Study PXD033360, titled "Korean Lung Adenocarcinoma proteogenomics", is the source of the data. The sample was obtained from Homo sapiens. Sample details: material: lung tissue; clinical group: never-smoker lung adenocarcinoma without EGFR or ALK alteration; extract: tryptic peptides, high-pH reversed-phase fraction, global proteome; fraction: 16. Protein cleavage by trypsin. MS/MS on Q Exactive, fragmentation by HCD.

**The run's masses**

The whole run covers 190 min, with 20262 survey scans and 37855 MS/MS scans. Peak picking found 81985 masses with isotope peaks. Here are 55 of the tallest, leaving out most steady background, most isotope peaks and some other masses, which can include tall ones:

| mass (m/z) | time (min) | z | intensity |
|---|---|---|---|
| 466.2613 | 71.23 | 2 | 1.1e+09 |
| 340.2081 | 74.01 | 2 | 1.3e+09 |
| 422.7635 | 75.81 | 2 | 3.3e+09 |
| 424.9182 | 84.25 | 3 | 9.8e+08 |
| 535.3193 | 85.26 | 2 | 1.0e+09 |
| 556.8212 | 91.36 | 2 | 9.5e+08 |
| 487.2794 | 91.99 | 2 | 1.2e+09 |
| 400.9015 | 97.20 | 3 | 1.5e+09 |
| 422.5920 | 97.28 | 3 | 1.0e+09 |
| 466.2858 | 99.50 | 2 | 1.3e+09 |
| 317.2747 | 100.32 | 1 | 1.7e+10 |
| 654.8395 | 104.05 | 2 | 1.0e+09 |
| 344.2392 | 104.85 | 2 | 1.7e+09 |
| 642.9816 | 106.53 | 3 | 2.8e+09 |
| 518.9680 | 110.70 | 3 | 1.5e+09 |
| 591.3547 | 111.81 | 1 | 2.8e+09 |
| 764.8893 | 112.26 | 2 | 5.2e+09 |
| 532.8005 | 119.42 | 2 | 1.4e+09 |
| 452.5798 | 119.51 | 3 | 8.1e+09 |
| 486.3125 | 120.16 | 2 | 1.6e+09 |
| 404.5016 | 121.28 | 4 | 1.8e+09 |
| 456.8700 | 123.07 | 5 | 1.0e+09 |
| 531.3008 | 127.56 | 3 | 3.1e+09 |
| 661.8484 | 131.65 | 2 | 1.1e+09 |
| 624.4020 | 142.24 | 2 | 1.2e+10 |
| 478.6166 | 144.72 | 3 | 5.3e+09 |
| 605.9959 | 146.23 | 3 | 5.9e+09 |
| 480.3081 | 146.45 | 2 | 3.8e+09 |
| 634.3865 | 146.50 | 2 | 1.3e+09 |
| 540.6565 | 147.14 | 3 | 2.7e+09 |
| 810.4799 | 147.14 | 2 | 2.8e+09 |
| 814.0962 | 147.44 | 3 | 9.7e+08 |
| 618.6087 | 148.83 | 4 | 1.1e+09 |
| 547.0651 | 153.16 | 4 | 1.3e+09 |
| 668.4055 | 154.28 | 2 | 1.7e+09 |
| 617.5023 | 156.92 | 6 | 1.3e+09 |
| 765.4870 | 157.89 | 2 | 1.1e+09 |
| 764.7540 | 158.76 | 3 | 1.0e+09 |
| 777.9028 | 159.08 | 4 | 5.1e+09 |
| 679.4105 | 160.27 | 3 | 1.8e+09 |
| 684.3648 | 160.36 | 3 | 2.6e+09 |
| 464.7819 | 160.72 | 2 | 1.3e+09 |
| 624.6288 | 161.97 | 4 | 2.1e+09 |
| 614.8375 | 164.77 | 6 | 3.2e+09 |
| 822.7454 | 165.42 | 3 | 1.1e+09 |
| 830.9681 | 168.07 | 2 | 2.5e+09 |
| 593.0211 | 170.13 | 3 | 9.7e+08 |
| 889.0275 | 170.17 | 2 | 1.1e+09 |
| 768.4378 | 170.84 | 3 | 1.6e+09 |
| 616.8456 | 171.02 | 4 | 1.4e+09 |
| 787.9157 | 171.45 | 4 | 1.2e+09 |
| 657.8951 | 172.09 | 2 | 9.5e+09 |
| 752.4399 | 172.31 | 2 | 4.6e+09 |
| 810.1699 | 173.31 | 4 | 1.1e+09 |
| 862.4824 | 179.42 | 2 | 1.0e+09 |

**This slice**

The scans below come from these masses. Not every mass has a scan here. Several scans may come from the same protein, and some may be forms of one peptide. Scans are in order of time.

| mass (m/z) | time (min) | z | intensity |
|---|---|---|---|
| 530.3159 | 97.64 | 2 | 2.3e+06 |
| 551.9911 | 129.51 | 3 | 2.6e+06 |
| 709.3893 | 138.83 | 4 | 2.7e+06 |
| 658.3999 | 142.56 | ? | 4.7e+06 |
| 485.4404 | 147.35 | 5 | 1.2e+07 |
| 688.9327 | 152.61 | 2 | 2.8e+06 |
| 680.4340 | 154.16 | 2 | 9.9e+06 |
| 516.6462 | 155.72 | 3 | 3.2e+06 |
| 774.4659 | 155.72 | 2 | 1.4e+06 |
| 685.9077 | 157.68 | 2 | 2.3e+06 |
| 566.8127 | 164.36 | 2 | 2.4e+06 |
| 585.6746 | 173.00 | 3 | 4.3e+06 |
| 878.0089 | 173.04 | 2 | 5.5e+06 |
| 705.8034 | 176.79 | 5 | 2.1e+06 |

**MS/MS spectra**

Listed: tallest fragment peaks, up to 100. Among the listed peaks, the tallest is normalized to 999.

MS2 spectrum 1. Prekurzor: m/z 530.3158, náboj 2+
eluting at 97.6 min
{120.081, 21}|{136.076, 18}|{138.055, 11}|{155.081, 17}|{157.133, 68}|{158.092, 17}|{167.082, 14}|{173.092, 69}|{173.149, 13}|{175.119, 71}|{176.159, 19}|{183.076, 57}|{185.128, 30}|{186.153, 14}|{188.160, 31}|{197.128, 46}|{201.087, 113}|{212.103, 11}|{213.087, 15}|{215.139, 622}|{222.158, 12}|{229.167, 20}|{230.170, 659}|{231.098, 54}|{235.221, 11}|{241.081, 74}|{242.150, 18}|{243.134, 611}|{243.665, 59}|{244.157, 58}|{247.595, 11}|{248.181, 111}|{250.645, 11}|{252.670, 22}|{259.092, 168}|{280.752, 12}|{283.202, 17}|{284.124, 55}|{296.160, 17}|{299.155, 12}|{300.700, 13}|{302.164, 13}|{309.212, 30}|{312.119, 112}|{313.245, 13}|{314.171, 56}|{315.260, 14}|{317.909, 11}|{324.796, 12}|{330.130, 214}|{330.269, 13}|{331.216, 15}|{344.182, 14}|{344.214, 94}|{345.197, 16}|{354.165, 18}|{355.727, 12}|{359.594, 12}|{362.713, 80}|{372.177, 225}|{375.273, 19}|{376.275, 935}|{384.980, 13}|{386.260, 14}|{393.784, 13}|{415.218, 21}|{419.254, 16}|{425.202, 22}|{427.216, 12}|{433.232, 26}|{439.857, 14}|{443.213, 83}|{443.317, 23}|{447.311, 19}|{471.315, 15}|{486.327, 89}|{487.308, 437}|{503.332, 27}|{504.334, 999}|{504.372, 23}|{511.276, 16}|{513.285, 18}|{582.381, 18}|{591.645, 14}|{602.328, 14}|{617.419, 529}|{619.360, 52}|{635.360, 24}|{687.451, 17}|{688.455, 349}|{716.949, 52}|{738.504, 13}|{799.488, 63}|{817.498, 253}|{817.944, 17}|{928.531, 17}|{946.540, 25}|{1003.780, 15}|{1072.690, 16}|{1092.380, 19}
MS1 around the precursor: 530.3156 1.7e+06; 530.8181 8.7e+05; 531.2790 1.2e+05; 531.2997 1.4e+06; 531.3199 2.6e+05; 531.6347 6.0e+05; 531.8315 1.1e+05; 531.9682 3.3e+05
What it could be: {"IEEALQK(+229.16)": "60%", "LEEALQK(+229.16)": "35%"}
Protein: Intermembrane lipid transfer protein VPS13C (VPS13C, Q709C8) (or a close relative)
Peak assignments, taking the likeliest candidate: 376.28 -> y1 +K(+229.16), 504.33 -> y2 +Q, 617.42 -> y3 +L, 688.46 -> y4 +A, 817.50 -> y5 +E, 946.54 -> y6 +E, 243.13 -> b2 +IE, 372.18 -> b3 +E, 443.21 -> b4 +A, 486.33 -> y2-H2O, 487.31 -> y2-NH3, 799.49 -> y5-H2O, 928.53 -> y6-H2O, 354.17 -> b3-H2O, 425.20 -> b4-H2O, 215.14 -> a2, 344.18 -> a3, 415.22 -> a4, 157.13 -> int. AL-CO, 173.09 -> int. EA-CO, 183.08 -> int. EA-H2O, 185.13 -> int. AL, 201.09 -> int. EA, 231.10 -> int. EE-CO, 241.08 -> int. EE-H2O, 242.15 -> int. LQ, 259.09 -> int. EE, 296.16 -> int. EAL-H2O, 312.12 -> int. EEA-H2O, 314.17 -> int. EAL, 330.13 -> int. EEA, 230.17 -> intact tag

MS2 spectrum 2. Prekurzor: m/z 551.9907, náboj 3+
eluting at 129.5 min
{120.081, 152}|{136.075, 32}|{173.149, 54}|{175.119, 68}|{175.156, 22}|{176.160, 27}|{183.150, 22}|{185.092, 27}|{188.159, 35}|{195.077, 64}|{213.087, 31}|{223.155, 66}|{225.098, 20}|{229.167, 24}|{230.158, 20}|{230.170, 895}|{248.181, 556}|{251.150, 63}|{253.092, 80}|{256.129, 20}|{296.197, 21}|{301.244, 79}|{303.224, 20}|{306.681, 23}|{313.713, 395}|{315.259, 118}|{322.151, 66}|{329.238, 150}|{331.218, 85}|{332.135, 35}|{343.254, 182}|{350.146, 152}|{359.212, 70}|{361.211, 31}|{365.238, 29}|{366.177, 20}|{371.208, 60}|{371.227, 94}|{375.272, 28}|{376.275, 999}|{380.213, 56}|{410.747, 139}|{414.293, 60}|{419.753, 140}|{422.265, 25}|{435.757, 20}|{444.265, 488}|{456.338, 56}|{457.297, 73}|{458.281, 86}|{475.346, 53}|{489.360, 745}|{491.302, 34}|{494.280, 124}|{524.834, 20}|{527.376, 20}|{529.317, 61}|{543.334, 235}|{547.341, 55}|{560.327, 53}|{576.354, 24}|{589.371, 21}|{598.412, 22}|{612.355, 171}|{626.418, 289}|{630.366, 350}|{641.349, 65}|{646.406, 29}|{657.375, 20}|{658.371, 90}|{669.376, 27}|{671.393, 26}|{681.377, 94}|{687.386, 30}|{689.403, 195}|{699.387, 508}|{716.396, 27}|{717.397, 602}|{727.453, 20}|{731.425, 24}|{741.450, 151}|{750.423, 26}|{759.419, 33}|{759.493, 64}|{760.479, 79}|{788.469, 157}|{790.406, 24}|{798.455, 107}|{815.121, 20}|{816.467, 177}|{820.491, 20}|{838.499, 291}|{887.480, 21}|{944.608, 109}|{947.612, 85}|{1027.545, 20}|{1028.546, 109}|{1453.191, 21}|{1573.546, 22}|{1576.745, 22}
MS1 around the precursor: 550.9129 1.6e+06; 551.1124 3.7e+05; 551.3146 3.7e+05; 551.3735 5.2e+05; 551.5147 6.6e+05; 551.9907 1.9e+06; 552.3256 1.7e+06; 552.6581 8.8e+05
What it could be: {"(+229.16)-VDVSSVPDHLK(+229.16)": "99%"}
Protein: Intermembrane lipid transfer protein VPS13C (VPS13C, Q709C8)
Peak assignments: 376.28 -> y1 +K(+229.16), 489.36 -> y2 +L, 626.42 -> y3 +H, 313.71 -> y3++, 741.45 -> y4 +D, 371.23 -> y4++, 838.50 -> y5 +P, 419.75 -> y5++, 329.24 -> b1 +(+229.16)-V, 444.27 -> b2 +D, 543.33 -> b3 +V, 630.37 -> b4 +S, 717.40 -> b5 +S, 816.47 -> b6 +V, 1028.55 -> b8 +PD, 820.49 -> y5-H2O, 410.75 -> y5-H2O++, 612.36 -> b4-H2O, 699.39 -> b5-H2O, 798.46 -> b6-H2O, 301.24 -> a1, 689.40 -> a5, 788.47 -> a6, 185.09 -> int. PD-CO, 213.09 -> int. PD, 223.16 -> int. HL-CO, 225.10 -> int. DH-CO, 251.15 -> int. HL, 253.09 -> int. DH, 350.15 -> int. PDH, 366.18 -> int. DHL, 230.17 -> intact tag

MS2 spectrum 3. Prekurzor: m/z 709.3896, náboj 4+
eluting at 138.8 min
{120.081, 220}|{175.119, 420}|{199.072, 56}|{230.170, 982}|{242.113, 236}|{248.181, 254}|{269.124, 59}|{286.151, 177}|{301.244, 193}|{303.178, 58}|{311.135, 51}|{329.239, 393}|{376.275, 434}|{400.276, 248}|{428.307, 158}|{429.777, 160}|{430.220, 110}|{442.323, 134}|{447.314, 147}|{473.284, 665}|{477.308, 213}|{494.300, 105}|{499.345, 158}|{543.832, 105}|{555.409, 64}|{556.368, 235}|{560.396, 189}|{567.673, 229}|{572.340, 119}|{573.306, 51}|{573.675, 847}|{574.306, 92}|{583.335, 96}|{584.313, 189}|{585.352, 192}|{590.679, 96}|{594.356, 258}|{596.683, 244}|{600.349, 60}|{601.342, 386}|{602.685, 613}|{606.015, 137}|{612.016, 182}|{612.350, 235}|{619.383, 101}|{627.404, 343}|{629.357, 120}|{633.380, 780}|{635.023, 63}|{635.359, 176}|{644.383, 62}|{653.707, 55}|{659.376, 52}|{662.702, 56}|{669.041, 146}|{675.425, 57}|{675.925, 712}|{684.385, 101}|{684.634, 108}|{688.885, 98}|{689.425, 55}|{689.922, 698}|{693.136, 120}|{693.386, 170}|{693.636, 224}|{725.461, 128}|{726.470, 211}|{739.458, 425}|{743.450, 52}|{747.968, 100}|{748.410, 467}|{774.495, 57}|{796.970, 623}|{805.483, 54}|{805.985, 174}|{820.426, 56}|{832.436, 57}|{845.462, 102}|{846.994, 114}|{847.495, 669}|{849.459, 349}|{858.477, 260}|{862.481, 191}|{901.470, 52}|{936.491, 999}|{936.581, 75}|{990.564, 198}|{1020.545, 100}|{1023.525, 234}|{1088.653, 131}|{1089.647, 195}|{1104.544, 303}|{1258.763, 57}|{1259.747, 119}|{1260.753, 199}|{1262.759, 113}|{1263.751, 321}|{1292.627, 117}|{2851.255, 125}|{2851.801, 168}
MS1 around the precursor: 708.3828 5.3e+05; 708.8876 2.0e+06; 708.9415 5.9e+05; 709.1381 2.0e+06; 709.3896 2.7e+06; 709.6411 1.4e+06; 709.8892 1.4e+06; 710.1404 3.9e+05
What it could be: {"(+229.16)-GLVGAVARPTGGIVDM(+15.99)ASSTFQGIQR as its M+1 isotope": "90%"}
Protein: Intermembrane lipid transfer protein VPS13C (VPS13C, Q709C8)
Peak assignments: 175.12 -> y1 +R, 303.18 -> y2 +Q, 473.28 -> y4 +GI, 601.34 -> y5 +Q, 748.41 -> y6 +F, 849.46 -> y7 +T, 936.49 -> y8 +S, 1023.53 -> y9 +S, 400.28 -> b2 +(+229.16)-GL, 499.35 -> b3 +V, 556.37 -> b4 +G, 627.40 -> b5 +A, 726.47 -> b6 +V, 477.31 -> b8++ +AR, 633.38 -> b12++, 689.92 -> b13++ +I, 739.46 -> b14++ +V, 796.97 -> b15++ +D, 286.15 -> y2-NH3, 584.31 -> y5-NH3, 832.44 -> y7-NH3, 1292.63 -> y12-CH4SO, 936.58 -> b8-NH3, 693.14 -> precursor-CH4SO++++, 120.08 -> Imm-F, 230.17 -> intact tag, 693.39 -> precursor-CH4SO++++ 13C, 693.64 -> precursor-CH4SO++++ 13C2

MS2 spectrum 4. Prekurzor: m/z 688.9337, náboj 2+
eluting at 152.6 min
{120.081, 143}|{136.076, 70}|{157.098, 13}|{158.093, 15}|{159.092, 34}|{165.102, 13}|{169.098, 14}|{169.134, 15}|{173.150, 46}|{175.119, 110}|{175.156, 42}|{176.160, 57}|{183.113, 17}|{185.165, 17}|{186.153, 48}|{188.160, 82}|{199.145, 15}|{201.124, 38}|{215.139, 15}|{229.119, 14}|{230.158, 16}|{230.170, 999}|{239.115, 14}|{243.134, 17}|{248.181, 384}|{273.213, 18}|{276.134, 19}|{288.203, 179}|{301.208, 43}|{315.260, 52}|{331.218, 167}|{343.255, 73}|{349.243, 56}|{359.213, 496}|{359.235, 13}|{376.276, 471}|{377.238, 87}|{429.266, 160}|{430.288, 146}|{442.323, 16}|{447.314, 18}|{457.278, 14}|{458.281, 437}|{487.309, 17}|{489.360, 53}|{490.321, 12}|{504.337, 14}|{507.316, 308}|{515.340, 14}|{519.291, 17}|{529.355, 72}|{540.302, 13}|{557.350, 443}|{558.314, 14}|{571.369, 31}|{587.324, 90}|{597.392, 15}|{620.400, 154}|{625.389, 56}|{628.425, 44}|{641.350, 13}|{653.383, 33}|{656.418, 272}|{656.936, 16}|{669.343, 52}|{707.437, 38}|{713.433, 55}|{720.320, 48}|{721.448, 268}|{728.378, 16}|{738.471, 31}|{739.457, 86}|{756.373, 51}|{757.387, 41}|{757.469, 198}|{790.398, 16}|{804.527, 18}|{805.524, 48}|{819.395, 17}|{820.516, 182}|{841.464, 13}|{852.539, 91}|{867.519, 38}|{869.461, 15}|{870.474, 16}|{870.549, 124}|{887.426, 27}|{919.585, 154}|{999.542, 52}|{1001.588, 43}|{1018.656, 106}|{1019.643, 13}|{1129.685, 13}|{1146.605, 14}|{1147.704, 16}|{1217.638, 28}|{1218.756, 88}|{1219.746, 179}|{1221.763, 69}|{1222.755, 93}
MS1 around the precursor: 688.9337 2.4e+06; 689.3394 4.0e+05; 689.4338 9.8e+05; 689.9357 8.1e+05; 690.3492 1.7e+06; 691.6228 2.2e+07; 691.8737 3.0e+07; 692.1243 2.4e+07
What it could be: {"(+229.16)-EVVVTLMK(+229.16)": "99%"}
Protein: Intermembrane lipid transfer protein VPS13C (VPS13C, Q709C8)
Peak assignments: 376.28 -> y1 +K(+229.16), 507.32 -> y2 +M, 620.40 -> y3 +L, 721.45 -> y4 +T, 820.52 -> y5 +V, 919.59 -> y6 +V, 1018.66 -> y7 +V, 359.21 -> b1 +(+229.16)-E, 458.28 -> b2 +V, 557.35 -> b3 +V, 656.42 -> b4 +V, 757.47 -> b5 +T, 870.55 -> b6 +L, 1001.59 -> b7 +M, 739.46 -> b5-H2O, 852.54 -> b6-H2O, 331.22 -> a1, 430.29 -> a2, 529.36 -> a3, 628.43 -> a4, 183.11 -> int. VT-H2O, 199.15 -> int. VV, 201.12 -> int. VT, 215.14 -> int. TL, 230.17 -> intact tag

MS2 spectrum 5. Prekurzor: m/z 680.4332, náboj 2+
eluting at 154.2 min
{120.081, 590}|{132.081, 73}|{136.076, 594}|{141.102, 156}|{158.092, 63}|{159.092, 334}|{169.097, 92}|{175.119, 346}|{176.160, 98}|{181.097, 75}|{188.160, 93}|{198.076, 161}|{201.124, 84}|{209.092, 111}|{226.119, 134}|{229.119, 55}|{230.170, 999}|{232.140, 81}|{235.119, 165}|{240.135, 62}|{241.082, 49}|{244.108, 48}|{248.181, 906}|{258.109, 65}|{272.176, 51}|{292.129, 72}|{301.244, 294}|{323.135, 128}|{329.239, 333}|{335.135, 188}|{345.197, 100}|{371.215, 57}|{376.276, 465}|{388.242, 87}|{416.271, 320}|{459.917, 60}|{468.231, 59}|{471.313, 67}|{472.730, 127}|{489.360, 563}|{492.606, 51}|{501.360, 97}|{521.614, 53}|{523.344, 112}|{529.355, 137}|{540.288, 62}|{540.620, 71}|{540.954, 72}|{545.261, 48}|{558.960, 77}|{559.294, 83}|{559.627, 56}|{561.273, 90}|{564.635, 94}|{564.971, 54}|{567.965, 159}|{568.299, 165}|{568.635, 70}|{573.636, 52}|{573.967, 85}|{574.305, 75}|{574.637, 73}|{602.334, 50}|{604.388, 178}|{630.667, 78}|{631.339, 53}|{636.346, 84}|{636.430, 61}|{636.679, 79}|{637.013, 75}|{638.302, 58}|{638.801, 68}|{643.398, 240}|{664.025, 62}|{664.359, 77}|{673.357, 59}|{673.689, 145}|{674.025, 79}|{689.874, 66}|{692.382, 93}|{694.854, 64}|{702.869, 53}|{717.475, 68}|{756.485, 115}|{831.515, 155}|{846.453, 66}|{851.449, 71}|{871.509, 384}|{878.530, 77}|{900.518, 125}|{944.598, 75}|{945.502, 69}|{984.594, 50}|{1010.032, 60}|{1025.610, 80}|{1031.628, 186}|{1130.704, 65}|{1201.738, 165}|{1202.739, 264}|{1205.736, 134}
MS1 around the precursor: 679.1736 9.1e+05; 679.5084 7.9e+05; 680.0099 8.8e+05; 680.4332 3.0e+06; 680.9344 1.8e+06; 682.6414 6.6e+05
What it could be: {"(+229.16)-VSINIDLK(+229.16)": "99%"}
Protein: Intermembrane lipid transfer protein VPS13C (VPS13C, Q709C8)
Peak assignments: 376.28 -> y1 +K(+229.16), 489.36 -> y2 +L, 604.39 -> y3 +D, 717.48 -> y4 +I, 831.52 -> y5 +N, 944.60 -> y6 +I, 1031.63 -> y7 +S, 329.24 -> b1 +(+229.16)-V, 416.27 -> b2 +S, 529.36 -> b3 +I, 643.40 -> b4 +N, 756.49 -> b5 +I, 871.51 -> b6 +D, 984.59 -> b7 +L, 301.24 -> a1, 501.36 -> a3, 230.17 -> intact tag

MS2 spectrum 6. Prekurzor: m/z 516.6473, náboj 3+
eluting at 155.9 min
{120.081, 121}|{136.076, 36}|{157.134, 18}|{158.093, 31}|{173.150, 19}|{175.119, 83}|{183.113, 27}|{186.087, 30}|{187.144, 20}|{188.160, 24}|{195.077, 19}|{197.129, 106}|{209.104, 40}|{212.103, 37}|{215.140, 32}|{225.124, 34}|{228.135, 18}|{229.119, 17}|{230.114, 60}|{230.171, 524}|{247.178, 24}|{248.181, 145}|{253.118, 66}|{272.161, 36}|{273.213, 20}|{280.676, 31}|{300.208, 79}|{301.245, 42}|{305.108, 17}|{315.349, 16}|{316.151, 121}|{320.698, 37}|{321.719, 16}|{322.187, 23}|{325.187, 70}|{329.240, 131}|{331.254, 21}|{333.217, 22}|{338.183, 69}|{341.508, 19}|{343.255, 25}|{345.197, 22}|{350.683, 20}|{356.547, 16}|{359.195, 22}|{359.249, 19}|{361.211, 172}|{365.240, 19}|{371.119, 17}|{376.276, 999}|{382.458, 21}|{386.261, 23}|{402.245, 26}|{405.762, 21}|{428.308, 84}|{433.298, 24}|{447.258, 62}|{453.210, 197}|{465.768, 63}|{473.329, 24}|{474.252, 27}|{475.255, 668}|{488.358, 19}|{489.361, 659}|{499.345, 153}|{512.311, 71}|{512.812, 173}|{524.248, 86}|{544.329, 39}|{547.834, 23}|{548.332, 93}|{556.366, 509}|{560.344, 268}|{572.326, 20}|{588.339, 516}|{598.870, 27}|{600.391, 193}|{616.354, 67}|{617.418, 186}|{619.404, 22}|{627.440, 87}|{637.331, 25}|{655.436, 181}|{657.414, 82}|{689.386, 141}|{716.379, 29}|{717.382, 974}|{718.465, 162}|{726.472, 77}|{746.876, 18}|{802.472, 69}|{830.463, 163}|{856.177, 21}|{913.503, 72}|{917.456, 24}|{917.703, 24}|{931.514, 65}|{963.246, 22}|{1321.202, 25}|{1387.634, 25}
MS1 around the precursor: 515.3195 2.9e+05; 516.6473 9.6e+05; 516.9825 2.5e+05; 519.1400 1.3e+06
What it could be: {"(+229.16)-MNIELTQLK(+229.16)": "99%"}
Protein: Intermembrane lipid transfer protein VPS13C (VPS13C, Q709C8)
Peak assignments: 376.28 -> y1 +K(+229.16), 489.36 -> y2 +L, 617.42 -> y3 +Q, 718.47 -> y4 +T, 361.21 -> b1 +(+229.16)-M, 475.26 -> b2 +N, 588.34 -> b3 +I, 717.38 -> b4 +E, 830.46 -> b5 +L, 931.51 -> b6 +T, 359.25 -> y1-NH3, 600.39 -> y3-NH3, 913.50 -> b6-H2O, 333.22 -> a1, 447.26 -> a2, 560.34 -> a3, 689.39 -> a4, 802.47 -> a5, 187.14 -> int. LT-CO, 197.13 -> int. LT-H2O, 212.10 -> int. TQ-H2O, 215.14 -> int. LT, 228.14 -> int. NI, 230.11 -> int. TQ, 230.17 -> intact tag

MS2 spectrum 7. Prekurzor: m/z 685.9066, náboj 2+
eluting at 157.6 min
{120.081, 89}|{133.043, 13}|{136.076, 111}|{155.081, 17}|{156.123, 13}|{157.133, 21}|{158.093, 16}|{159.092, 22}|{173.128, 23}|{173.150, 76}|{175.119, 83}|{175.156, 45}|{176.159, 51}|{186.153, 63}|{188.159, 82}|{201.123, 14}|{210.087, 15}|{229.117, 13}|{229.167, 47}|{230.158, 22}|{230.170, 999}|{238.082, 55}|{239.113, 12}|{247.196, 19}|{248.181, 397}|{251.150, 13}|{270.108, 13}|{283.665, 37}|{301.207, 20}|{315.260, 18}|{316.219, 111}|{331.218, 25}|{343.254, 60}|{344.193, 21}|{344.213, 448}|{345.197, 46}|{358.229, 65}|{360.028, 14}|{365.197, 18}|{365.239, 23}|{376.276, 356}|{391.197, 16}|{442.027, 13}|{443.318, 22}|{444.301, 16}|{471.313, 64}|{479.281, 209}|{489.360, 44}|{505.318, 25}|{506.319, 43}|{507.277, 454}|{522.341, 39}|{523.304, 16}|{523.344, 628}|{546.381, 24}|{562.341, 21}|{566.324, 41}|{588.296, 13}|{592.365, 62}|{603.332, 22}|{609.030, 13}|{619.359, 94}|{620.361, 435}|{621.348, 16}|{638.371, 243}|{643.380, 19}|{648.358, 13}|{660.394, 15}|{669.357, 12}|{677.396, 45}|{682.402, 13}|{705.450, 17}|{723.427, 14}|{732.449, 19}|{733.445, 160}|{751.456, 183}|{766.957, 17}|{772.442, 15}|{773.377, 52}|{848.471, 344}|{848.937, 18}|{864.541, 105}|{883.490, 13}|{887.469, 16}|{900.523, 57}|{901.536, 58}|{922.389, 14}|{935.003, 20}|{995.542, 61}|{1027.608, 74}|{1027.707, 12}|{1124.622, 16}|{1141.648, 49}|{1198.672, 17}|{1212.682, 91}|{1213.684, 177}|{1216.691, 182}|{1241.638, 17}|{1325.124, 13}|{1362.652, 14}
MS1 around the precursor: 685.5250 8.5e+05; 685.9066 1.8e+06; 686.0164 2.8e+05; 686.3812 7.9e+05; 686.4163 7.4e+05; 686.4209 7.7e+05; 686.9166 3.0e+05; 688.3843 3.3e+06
What it could be: {"(+229.16)-NYLIDFK(+229.16)": "99%"}
Protein: Testis-expressed protein 10 (TEX10, Q9NXF1)
Peak assignments: 376.28 -> y1 +K(+229.16), 523.34 -> y2 +F, 638.37 -> y3 +D, 751.46 -> y4 +I, 864.54 -> y5 +L, 1027.61 -> y6 +Y, 344.21 -> b1 +(+229.16)-N, 507.28 -> b2 +Y, 620.36 -> b3 +L, 733.45 -> b4 +I, 848.47 -> b5 +D, 995.54 -> b6 +F, 506.32 -> y2-NH3, 621.35 -> y3-NH3, 603.33 -> b3-NH3, 316.22 -> a1, 479.28 -> a2, 592.37 -> a3, 705.45 -> a4, 677.40 -> precursor-NH3++, 201.12 -> int. ID-CO, 229.12 -> int. ID, 120.08 -> Imm-F, 136.08 -> Imm-Y, 230.17 -> intact tag

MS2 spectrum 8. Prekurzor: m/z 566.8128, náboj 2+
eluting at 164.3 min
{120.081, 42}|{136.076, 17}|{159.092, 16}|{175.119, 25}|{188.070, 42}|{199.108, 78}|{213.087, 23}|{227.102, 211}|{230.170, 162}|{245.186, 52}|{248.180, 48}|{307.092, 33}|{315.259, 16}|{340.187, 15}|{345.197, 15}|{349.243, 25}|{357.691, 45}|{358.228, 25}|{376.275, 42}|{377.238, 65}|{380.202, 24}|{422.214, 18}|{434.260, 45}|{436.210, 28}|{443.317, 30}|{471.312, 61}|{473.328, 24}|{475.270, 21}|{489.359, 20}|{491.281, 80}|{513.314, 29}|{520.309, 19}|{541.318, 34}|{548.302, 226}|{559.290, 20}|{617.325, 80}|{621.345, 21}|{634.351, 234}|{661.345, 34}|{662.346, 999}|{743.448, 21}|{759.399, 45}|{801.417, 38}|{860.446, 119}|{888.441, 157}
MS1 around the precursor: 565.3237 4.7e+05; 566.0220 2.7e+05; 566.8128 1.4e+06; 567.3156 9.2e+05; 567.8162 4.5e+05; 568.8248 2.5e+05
What it could be: {"(+229.16)-FGGGNPELL": "99%"}
Protein: Trifunctional enzyme subunit alpha, mitochondrial (HADHA, P40939)
Peak assignments: 245.19 -> y2 +LL, 377.24 -> b1 +(+229.16)-F, 434.26 -> b2 +G, 491.28 -> b3 +G, 548.30 -> b4 +G, 662.35 -> b5 +N, 759.40 -> b6 +P, 888.44 -> b7 +E, 349.24 -> a1, 520.31 -> a4, 634.35 -> a5, 860.45 -> a7, 199.11 -> int. PE-CO, 227.10 -> int. PE, 340.19 -> int. PEL, 120.08 -> Imm-F, 230.17 -> intact tag

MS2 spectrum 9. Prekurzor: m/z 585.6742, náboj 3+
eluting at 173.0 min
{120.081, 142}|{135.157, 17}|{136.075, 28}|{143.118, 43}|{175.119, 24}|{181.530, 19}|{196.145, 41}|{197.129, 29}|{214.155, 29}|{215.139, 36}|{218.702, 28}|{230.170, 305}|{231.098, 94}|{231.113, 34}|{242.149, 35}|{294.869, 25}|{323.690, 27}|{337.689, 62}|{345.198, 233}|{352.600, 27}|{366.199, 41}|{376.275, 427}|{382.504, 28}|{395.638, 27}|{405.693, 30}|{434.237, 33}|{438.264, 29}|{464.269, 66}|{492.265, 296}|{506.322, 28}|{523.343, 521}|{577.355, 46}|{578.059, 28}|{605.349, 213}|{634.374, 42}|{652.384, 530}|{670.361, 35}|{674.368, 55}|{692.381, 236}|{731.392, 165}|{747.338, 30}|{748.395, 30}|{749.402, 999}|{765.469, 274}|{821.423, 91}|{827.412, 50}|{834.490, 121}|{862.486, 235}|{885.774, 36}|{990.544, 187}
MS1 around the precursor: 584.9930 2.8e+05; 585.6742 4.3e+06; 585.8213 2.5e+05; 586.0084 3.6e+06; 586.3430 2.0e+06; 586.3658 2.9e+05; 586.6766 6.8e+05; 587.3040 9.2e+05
What it could be: {"(+229.16)-DFLSGIQIEFK(+229.16)": "99%"}
Protein: Intermembrane lipid transfer protein VPS13C (VPS13C, Q709C8)
Peak assignments: 376.28 -> y1 +K(+229.16), 523.34 -> y2 +F, 652.38 -> y3 +E, 765.47 -> y4 +I, 345.20 -> b1 +(+229.16)-D, 492.27 -> b2 +F, 605.35 -> b3 +L, 692.38 -> b4 +S, 749.40 -> b5 +G, 862.49 -> b6 +I, 990.54 -> b7 +Q, 506.32 -> y2-NH3, 634.37 -> y3-H2O, 438.26 -> y5-H2O++, 674.37 -> b4-H2O, 731.39 -> b5-H2O, 464.27 -> a2, 577.36 -> a3, 834.49 -> a6, 214.16 -> int. IQ-CO, 242.15 -> int. IQ, 120.08 -> Imm-F, 230.17 -> intact tag

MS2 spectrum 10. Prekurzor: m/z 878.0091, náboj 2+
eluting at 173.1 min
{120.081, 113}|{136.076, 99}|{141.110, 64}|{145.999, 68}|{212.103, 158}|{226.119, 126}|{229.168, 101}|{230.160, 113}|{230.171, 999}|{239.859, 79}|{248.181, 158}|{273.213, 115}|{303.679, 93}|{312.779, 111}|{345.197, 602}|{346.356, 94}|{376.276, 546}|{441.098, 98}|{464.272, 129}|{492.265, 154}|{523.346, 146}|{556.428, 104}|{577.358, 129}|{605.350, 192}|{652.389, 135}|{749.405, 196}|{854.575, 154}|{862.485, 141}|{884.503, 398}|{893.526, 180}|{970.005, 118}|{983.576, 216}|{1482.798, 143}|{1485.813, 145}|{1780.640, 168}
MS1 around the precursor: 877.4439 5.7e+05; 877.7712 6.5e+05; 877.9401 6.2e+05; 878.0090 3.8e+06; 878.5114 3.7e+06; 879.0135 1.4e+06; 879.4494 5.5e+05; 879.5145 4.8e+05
The same neutral mass as scan 9, in a different charge state and at about the same time. Shared peaks include scan 9's b1, b2, b3, b5, b6, y1, y2 and y3.
What it could be: {"(+229.16)-DFLSGIQIEFK(+229.16)": "99%"}
Protein: Intermembrane lipid transfer protein VPS13C (VPS13C, Q709C8)
Peak assignments: 376.28 -> y1 +K(+229.16), 523.35 -> y2 +F, 652.39 -> y3 +E, 893.53 -> y5 +QI, 345.20 -> b1 +(+229.16)-D, 492.27 -> b2 +F, 605.35 -> b3 +L, 749.41 -> b5 +SG, 862.49 -> b6 +I, 464.27 -> a2, 577.36 -> a3, 120.08 -> Imm-F, 230.17 -> intact tag

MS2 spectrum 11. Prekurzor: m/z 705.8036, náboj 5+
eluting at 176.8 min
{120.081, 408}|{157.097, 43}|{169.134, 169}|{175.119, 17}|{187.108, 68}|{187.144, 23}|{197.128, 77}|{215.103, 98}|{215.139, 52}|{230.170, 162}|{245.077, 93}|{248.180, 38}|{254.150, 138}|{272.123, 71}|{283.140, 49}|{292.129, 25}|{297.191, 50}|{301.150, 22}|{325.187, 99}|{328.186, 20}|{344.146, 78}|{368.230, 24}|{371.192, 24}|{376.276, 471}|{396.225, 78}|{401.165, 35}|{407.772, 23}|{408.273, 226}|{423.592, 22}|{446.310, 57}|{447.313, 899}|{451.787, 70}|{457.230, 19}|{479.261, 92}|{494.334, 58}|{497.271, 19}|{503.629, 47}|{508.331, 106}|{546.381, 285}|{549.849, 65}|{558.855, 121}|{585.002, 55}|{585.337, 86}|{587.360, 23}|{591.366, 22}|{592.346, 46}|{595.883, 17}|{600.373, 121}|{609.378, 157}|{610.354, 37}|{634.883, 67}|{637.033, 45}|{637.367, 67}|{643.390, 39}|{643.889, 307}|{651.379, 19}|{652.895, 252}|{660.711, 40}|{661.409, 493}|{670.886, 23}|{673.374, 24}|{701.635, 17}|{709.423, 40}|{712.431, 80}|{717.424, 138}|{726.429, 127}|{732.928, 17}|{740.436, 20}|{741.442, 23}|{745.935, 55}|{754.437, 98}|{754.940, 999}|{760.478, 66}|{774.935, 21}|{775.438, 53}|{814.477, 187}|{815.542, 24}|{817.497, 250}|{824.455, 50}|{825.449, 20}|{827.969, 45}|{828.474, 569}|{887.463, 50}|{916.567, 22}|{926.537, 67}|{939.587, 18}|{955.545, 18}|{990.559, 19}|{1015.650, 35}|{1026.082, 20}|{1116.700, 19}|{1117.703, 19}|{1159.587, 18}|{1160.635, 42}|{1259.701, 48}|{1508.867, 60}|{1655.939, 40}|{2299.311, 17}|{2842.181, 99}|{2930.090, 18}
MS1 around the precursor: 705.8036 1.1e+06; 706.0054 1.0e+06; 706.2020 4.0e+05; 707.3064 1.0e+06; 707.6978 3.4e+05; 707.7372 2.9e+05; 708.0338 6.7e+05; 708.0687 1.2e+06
What it could be: {"(+229.16)-K(+229.16)LDSLTTSFGFPVGAATLVDEVGVDVAK(+229.16) as its M+1 isotope": "99%"}
Protein: Trifunctional enzyme subunit alpha, mitochondrial (HADHA, P40939)
Peak assignments: 376.28 -> y1 +K(+229.16), 447.31 -> y2 +A, 546.38 -> y3 +V, 661.41 -> y4 +D, 760.48 -> y5 +V, 817.50 -> y6 +G, 916.57 -> y7 +V, 1160.64 -> y9 +DE, 1259.70 -> y10 +V, 815.54 -> b3 +(+229.16)-K(+229.16)LD, 408.27 -> b3++, 451.79 -> b4++ +S, 1015.65 -> b5 +L, 508.33 -> b5++, 1116.70 -> b6 +T, 558.86 -> b6++, 609.38 -> b7++ +T, 652.90 -> b8++ +S, 726.43 -> b9++ +F, 1508.87 -> b10 +G, 754.94 -> b10++, 1655.94 -> b11 +F, 828.47 -> b11++, 926.54 -> b13++ +PV, 990.56 -> b15++ +GA, 1026.08 -> b16++ +A, 827.97 -> y15-H2O++, 549.85 -> b6-H2O++, 600.37 -> b7-H2O++, 643.89 -> b8-H2O++, 717.42 -> b9-H2O++, 745.94 -> b10-H2O++, 157.10 -> int. VG, 169.13 -> int. PV-CO, 187.11 -> int. VD-CO, 187.14 -> int. LT-CO, 197.13 -> int. PV, 215.10 -> int. VD, 215.14 -> int. LT, 245.08 -> int. DE, 254.15 -> int. PVG, 272.12 -> int. GVD, 292.13 -> int. SFG, 301.15 -> int. GAAT, 325.19 -> int. PVGA, 328.19 -> int. LVD, 344.15 -> int. VDE, 371.19 -> int. VGVD, 396.23 -> int. PVGAA, 401.17 -> int. DEVG, 457.23 -> int. LVDE, 497.27 -> int. PVGAAT, 120.08 -> Imm-F, 230.17 -> intact tag, 1117.70 -> b6 13C

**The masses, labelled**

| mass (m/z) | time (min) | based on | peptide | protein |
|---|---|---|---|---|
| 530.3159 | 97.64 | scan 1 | IEEALQK(+229.16) (I or L uncertain) | VPS13C (or a close relative) |
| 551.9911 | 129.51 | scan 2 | (+229.16)-VDVSSVPDHLK(+229.16) | VPS13C |
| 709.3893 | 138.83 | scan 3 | (+229.16)-GLVGAVARPTGGIVDM(+15.99)ASSTFQGIQR as its M+1 isotope | VPS13C |
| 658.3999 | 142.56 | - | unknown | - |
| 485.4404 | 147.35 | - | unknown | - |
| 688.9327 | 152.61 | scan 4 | (+229.16)-EVVVTLMK(+229.16) | VPS13C |
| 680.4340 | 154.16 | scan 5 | (+229.16)-VSINIDLK(+229.16) | VPS13C |
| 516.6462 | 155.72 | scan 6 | (+229.16)-MNIELTQLK(+229.16) | VPS13C |
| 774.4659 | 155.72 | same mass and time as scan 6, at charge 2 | (+229.16)-MNIELTQLK(+229.16) | VPS13C |
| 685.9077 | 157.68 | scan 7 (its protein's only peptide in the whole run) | (+229.16)-NYLIDFK(+229.16) | TEX10 (rests on one peptide) |
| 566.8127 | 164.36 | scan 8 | (+229.16)-FGGGNPELL | HADHA |
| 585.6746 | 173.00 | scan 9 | (+229.16)-DFLSGIQIEFK(+229.16) | VPS13C |
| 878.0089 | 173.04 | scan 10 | (+229.16)-DFLSGIQIEFK(+229.16) | VPS13C |
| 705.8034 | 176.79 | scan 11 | (+229.16)-K(+229.16)LDSLTTSFGFPVGAATLVDEVGVDVAK(+229.16) as its M+1 isotope | HADHA |

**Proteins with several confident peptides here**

- Scans 1, 2, 3, 4, 5, 6, 9 and 10: 7 peptides of Intermembrane lipid transfer protein VPS13C (VPS13C, Q709C8). These scans cover residues 118-124, 1239-1246, 1433-1440, 1807-1815, 1908-1918, 3182-3192 and 3558-3583 of its 3753 residues. 1 of the peptides could also come from a close relative.
- Scans 8 and 11: 2 peptides of Trifunctional enzyme subunit alpha, mitochondrial (HADHA, P40939). These scans cover residues 570-597 and 611-619 of its 763 residues.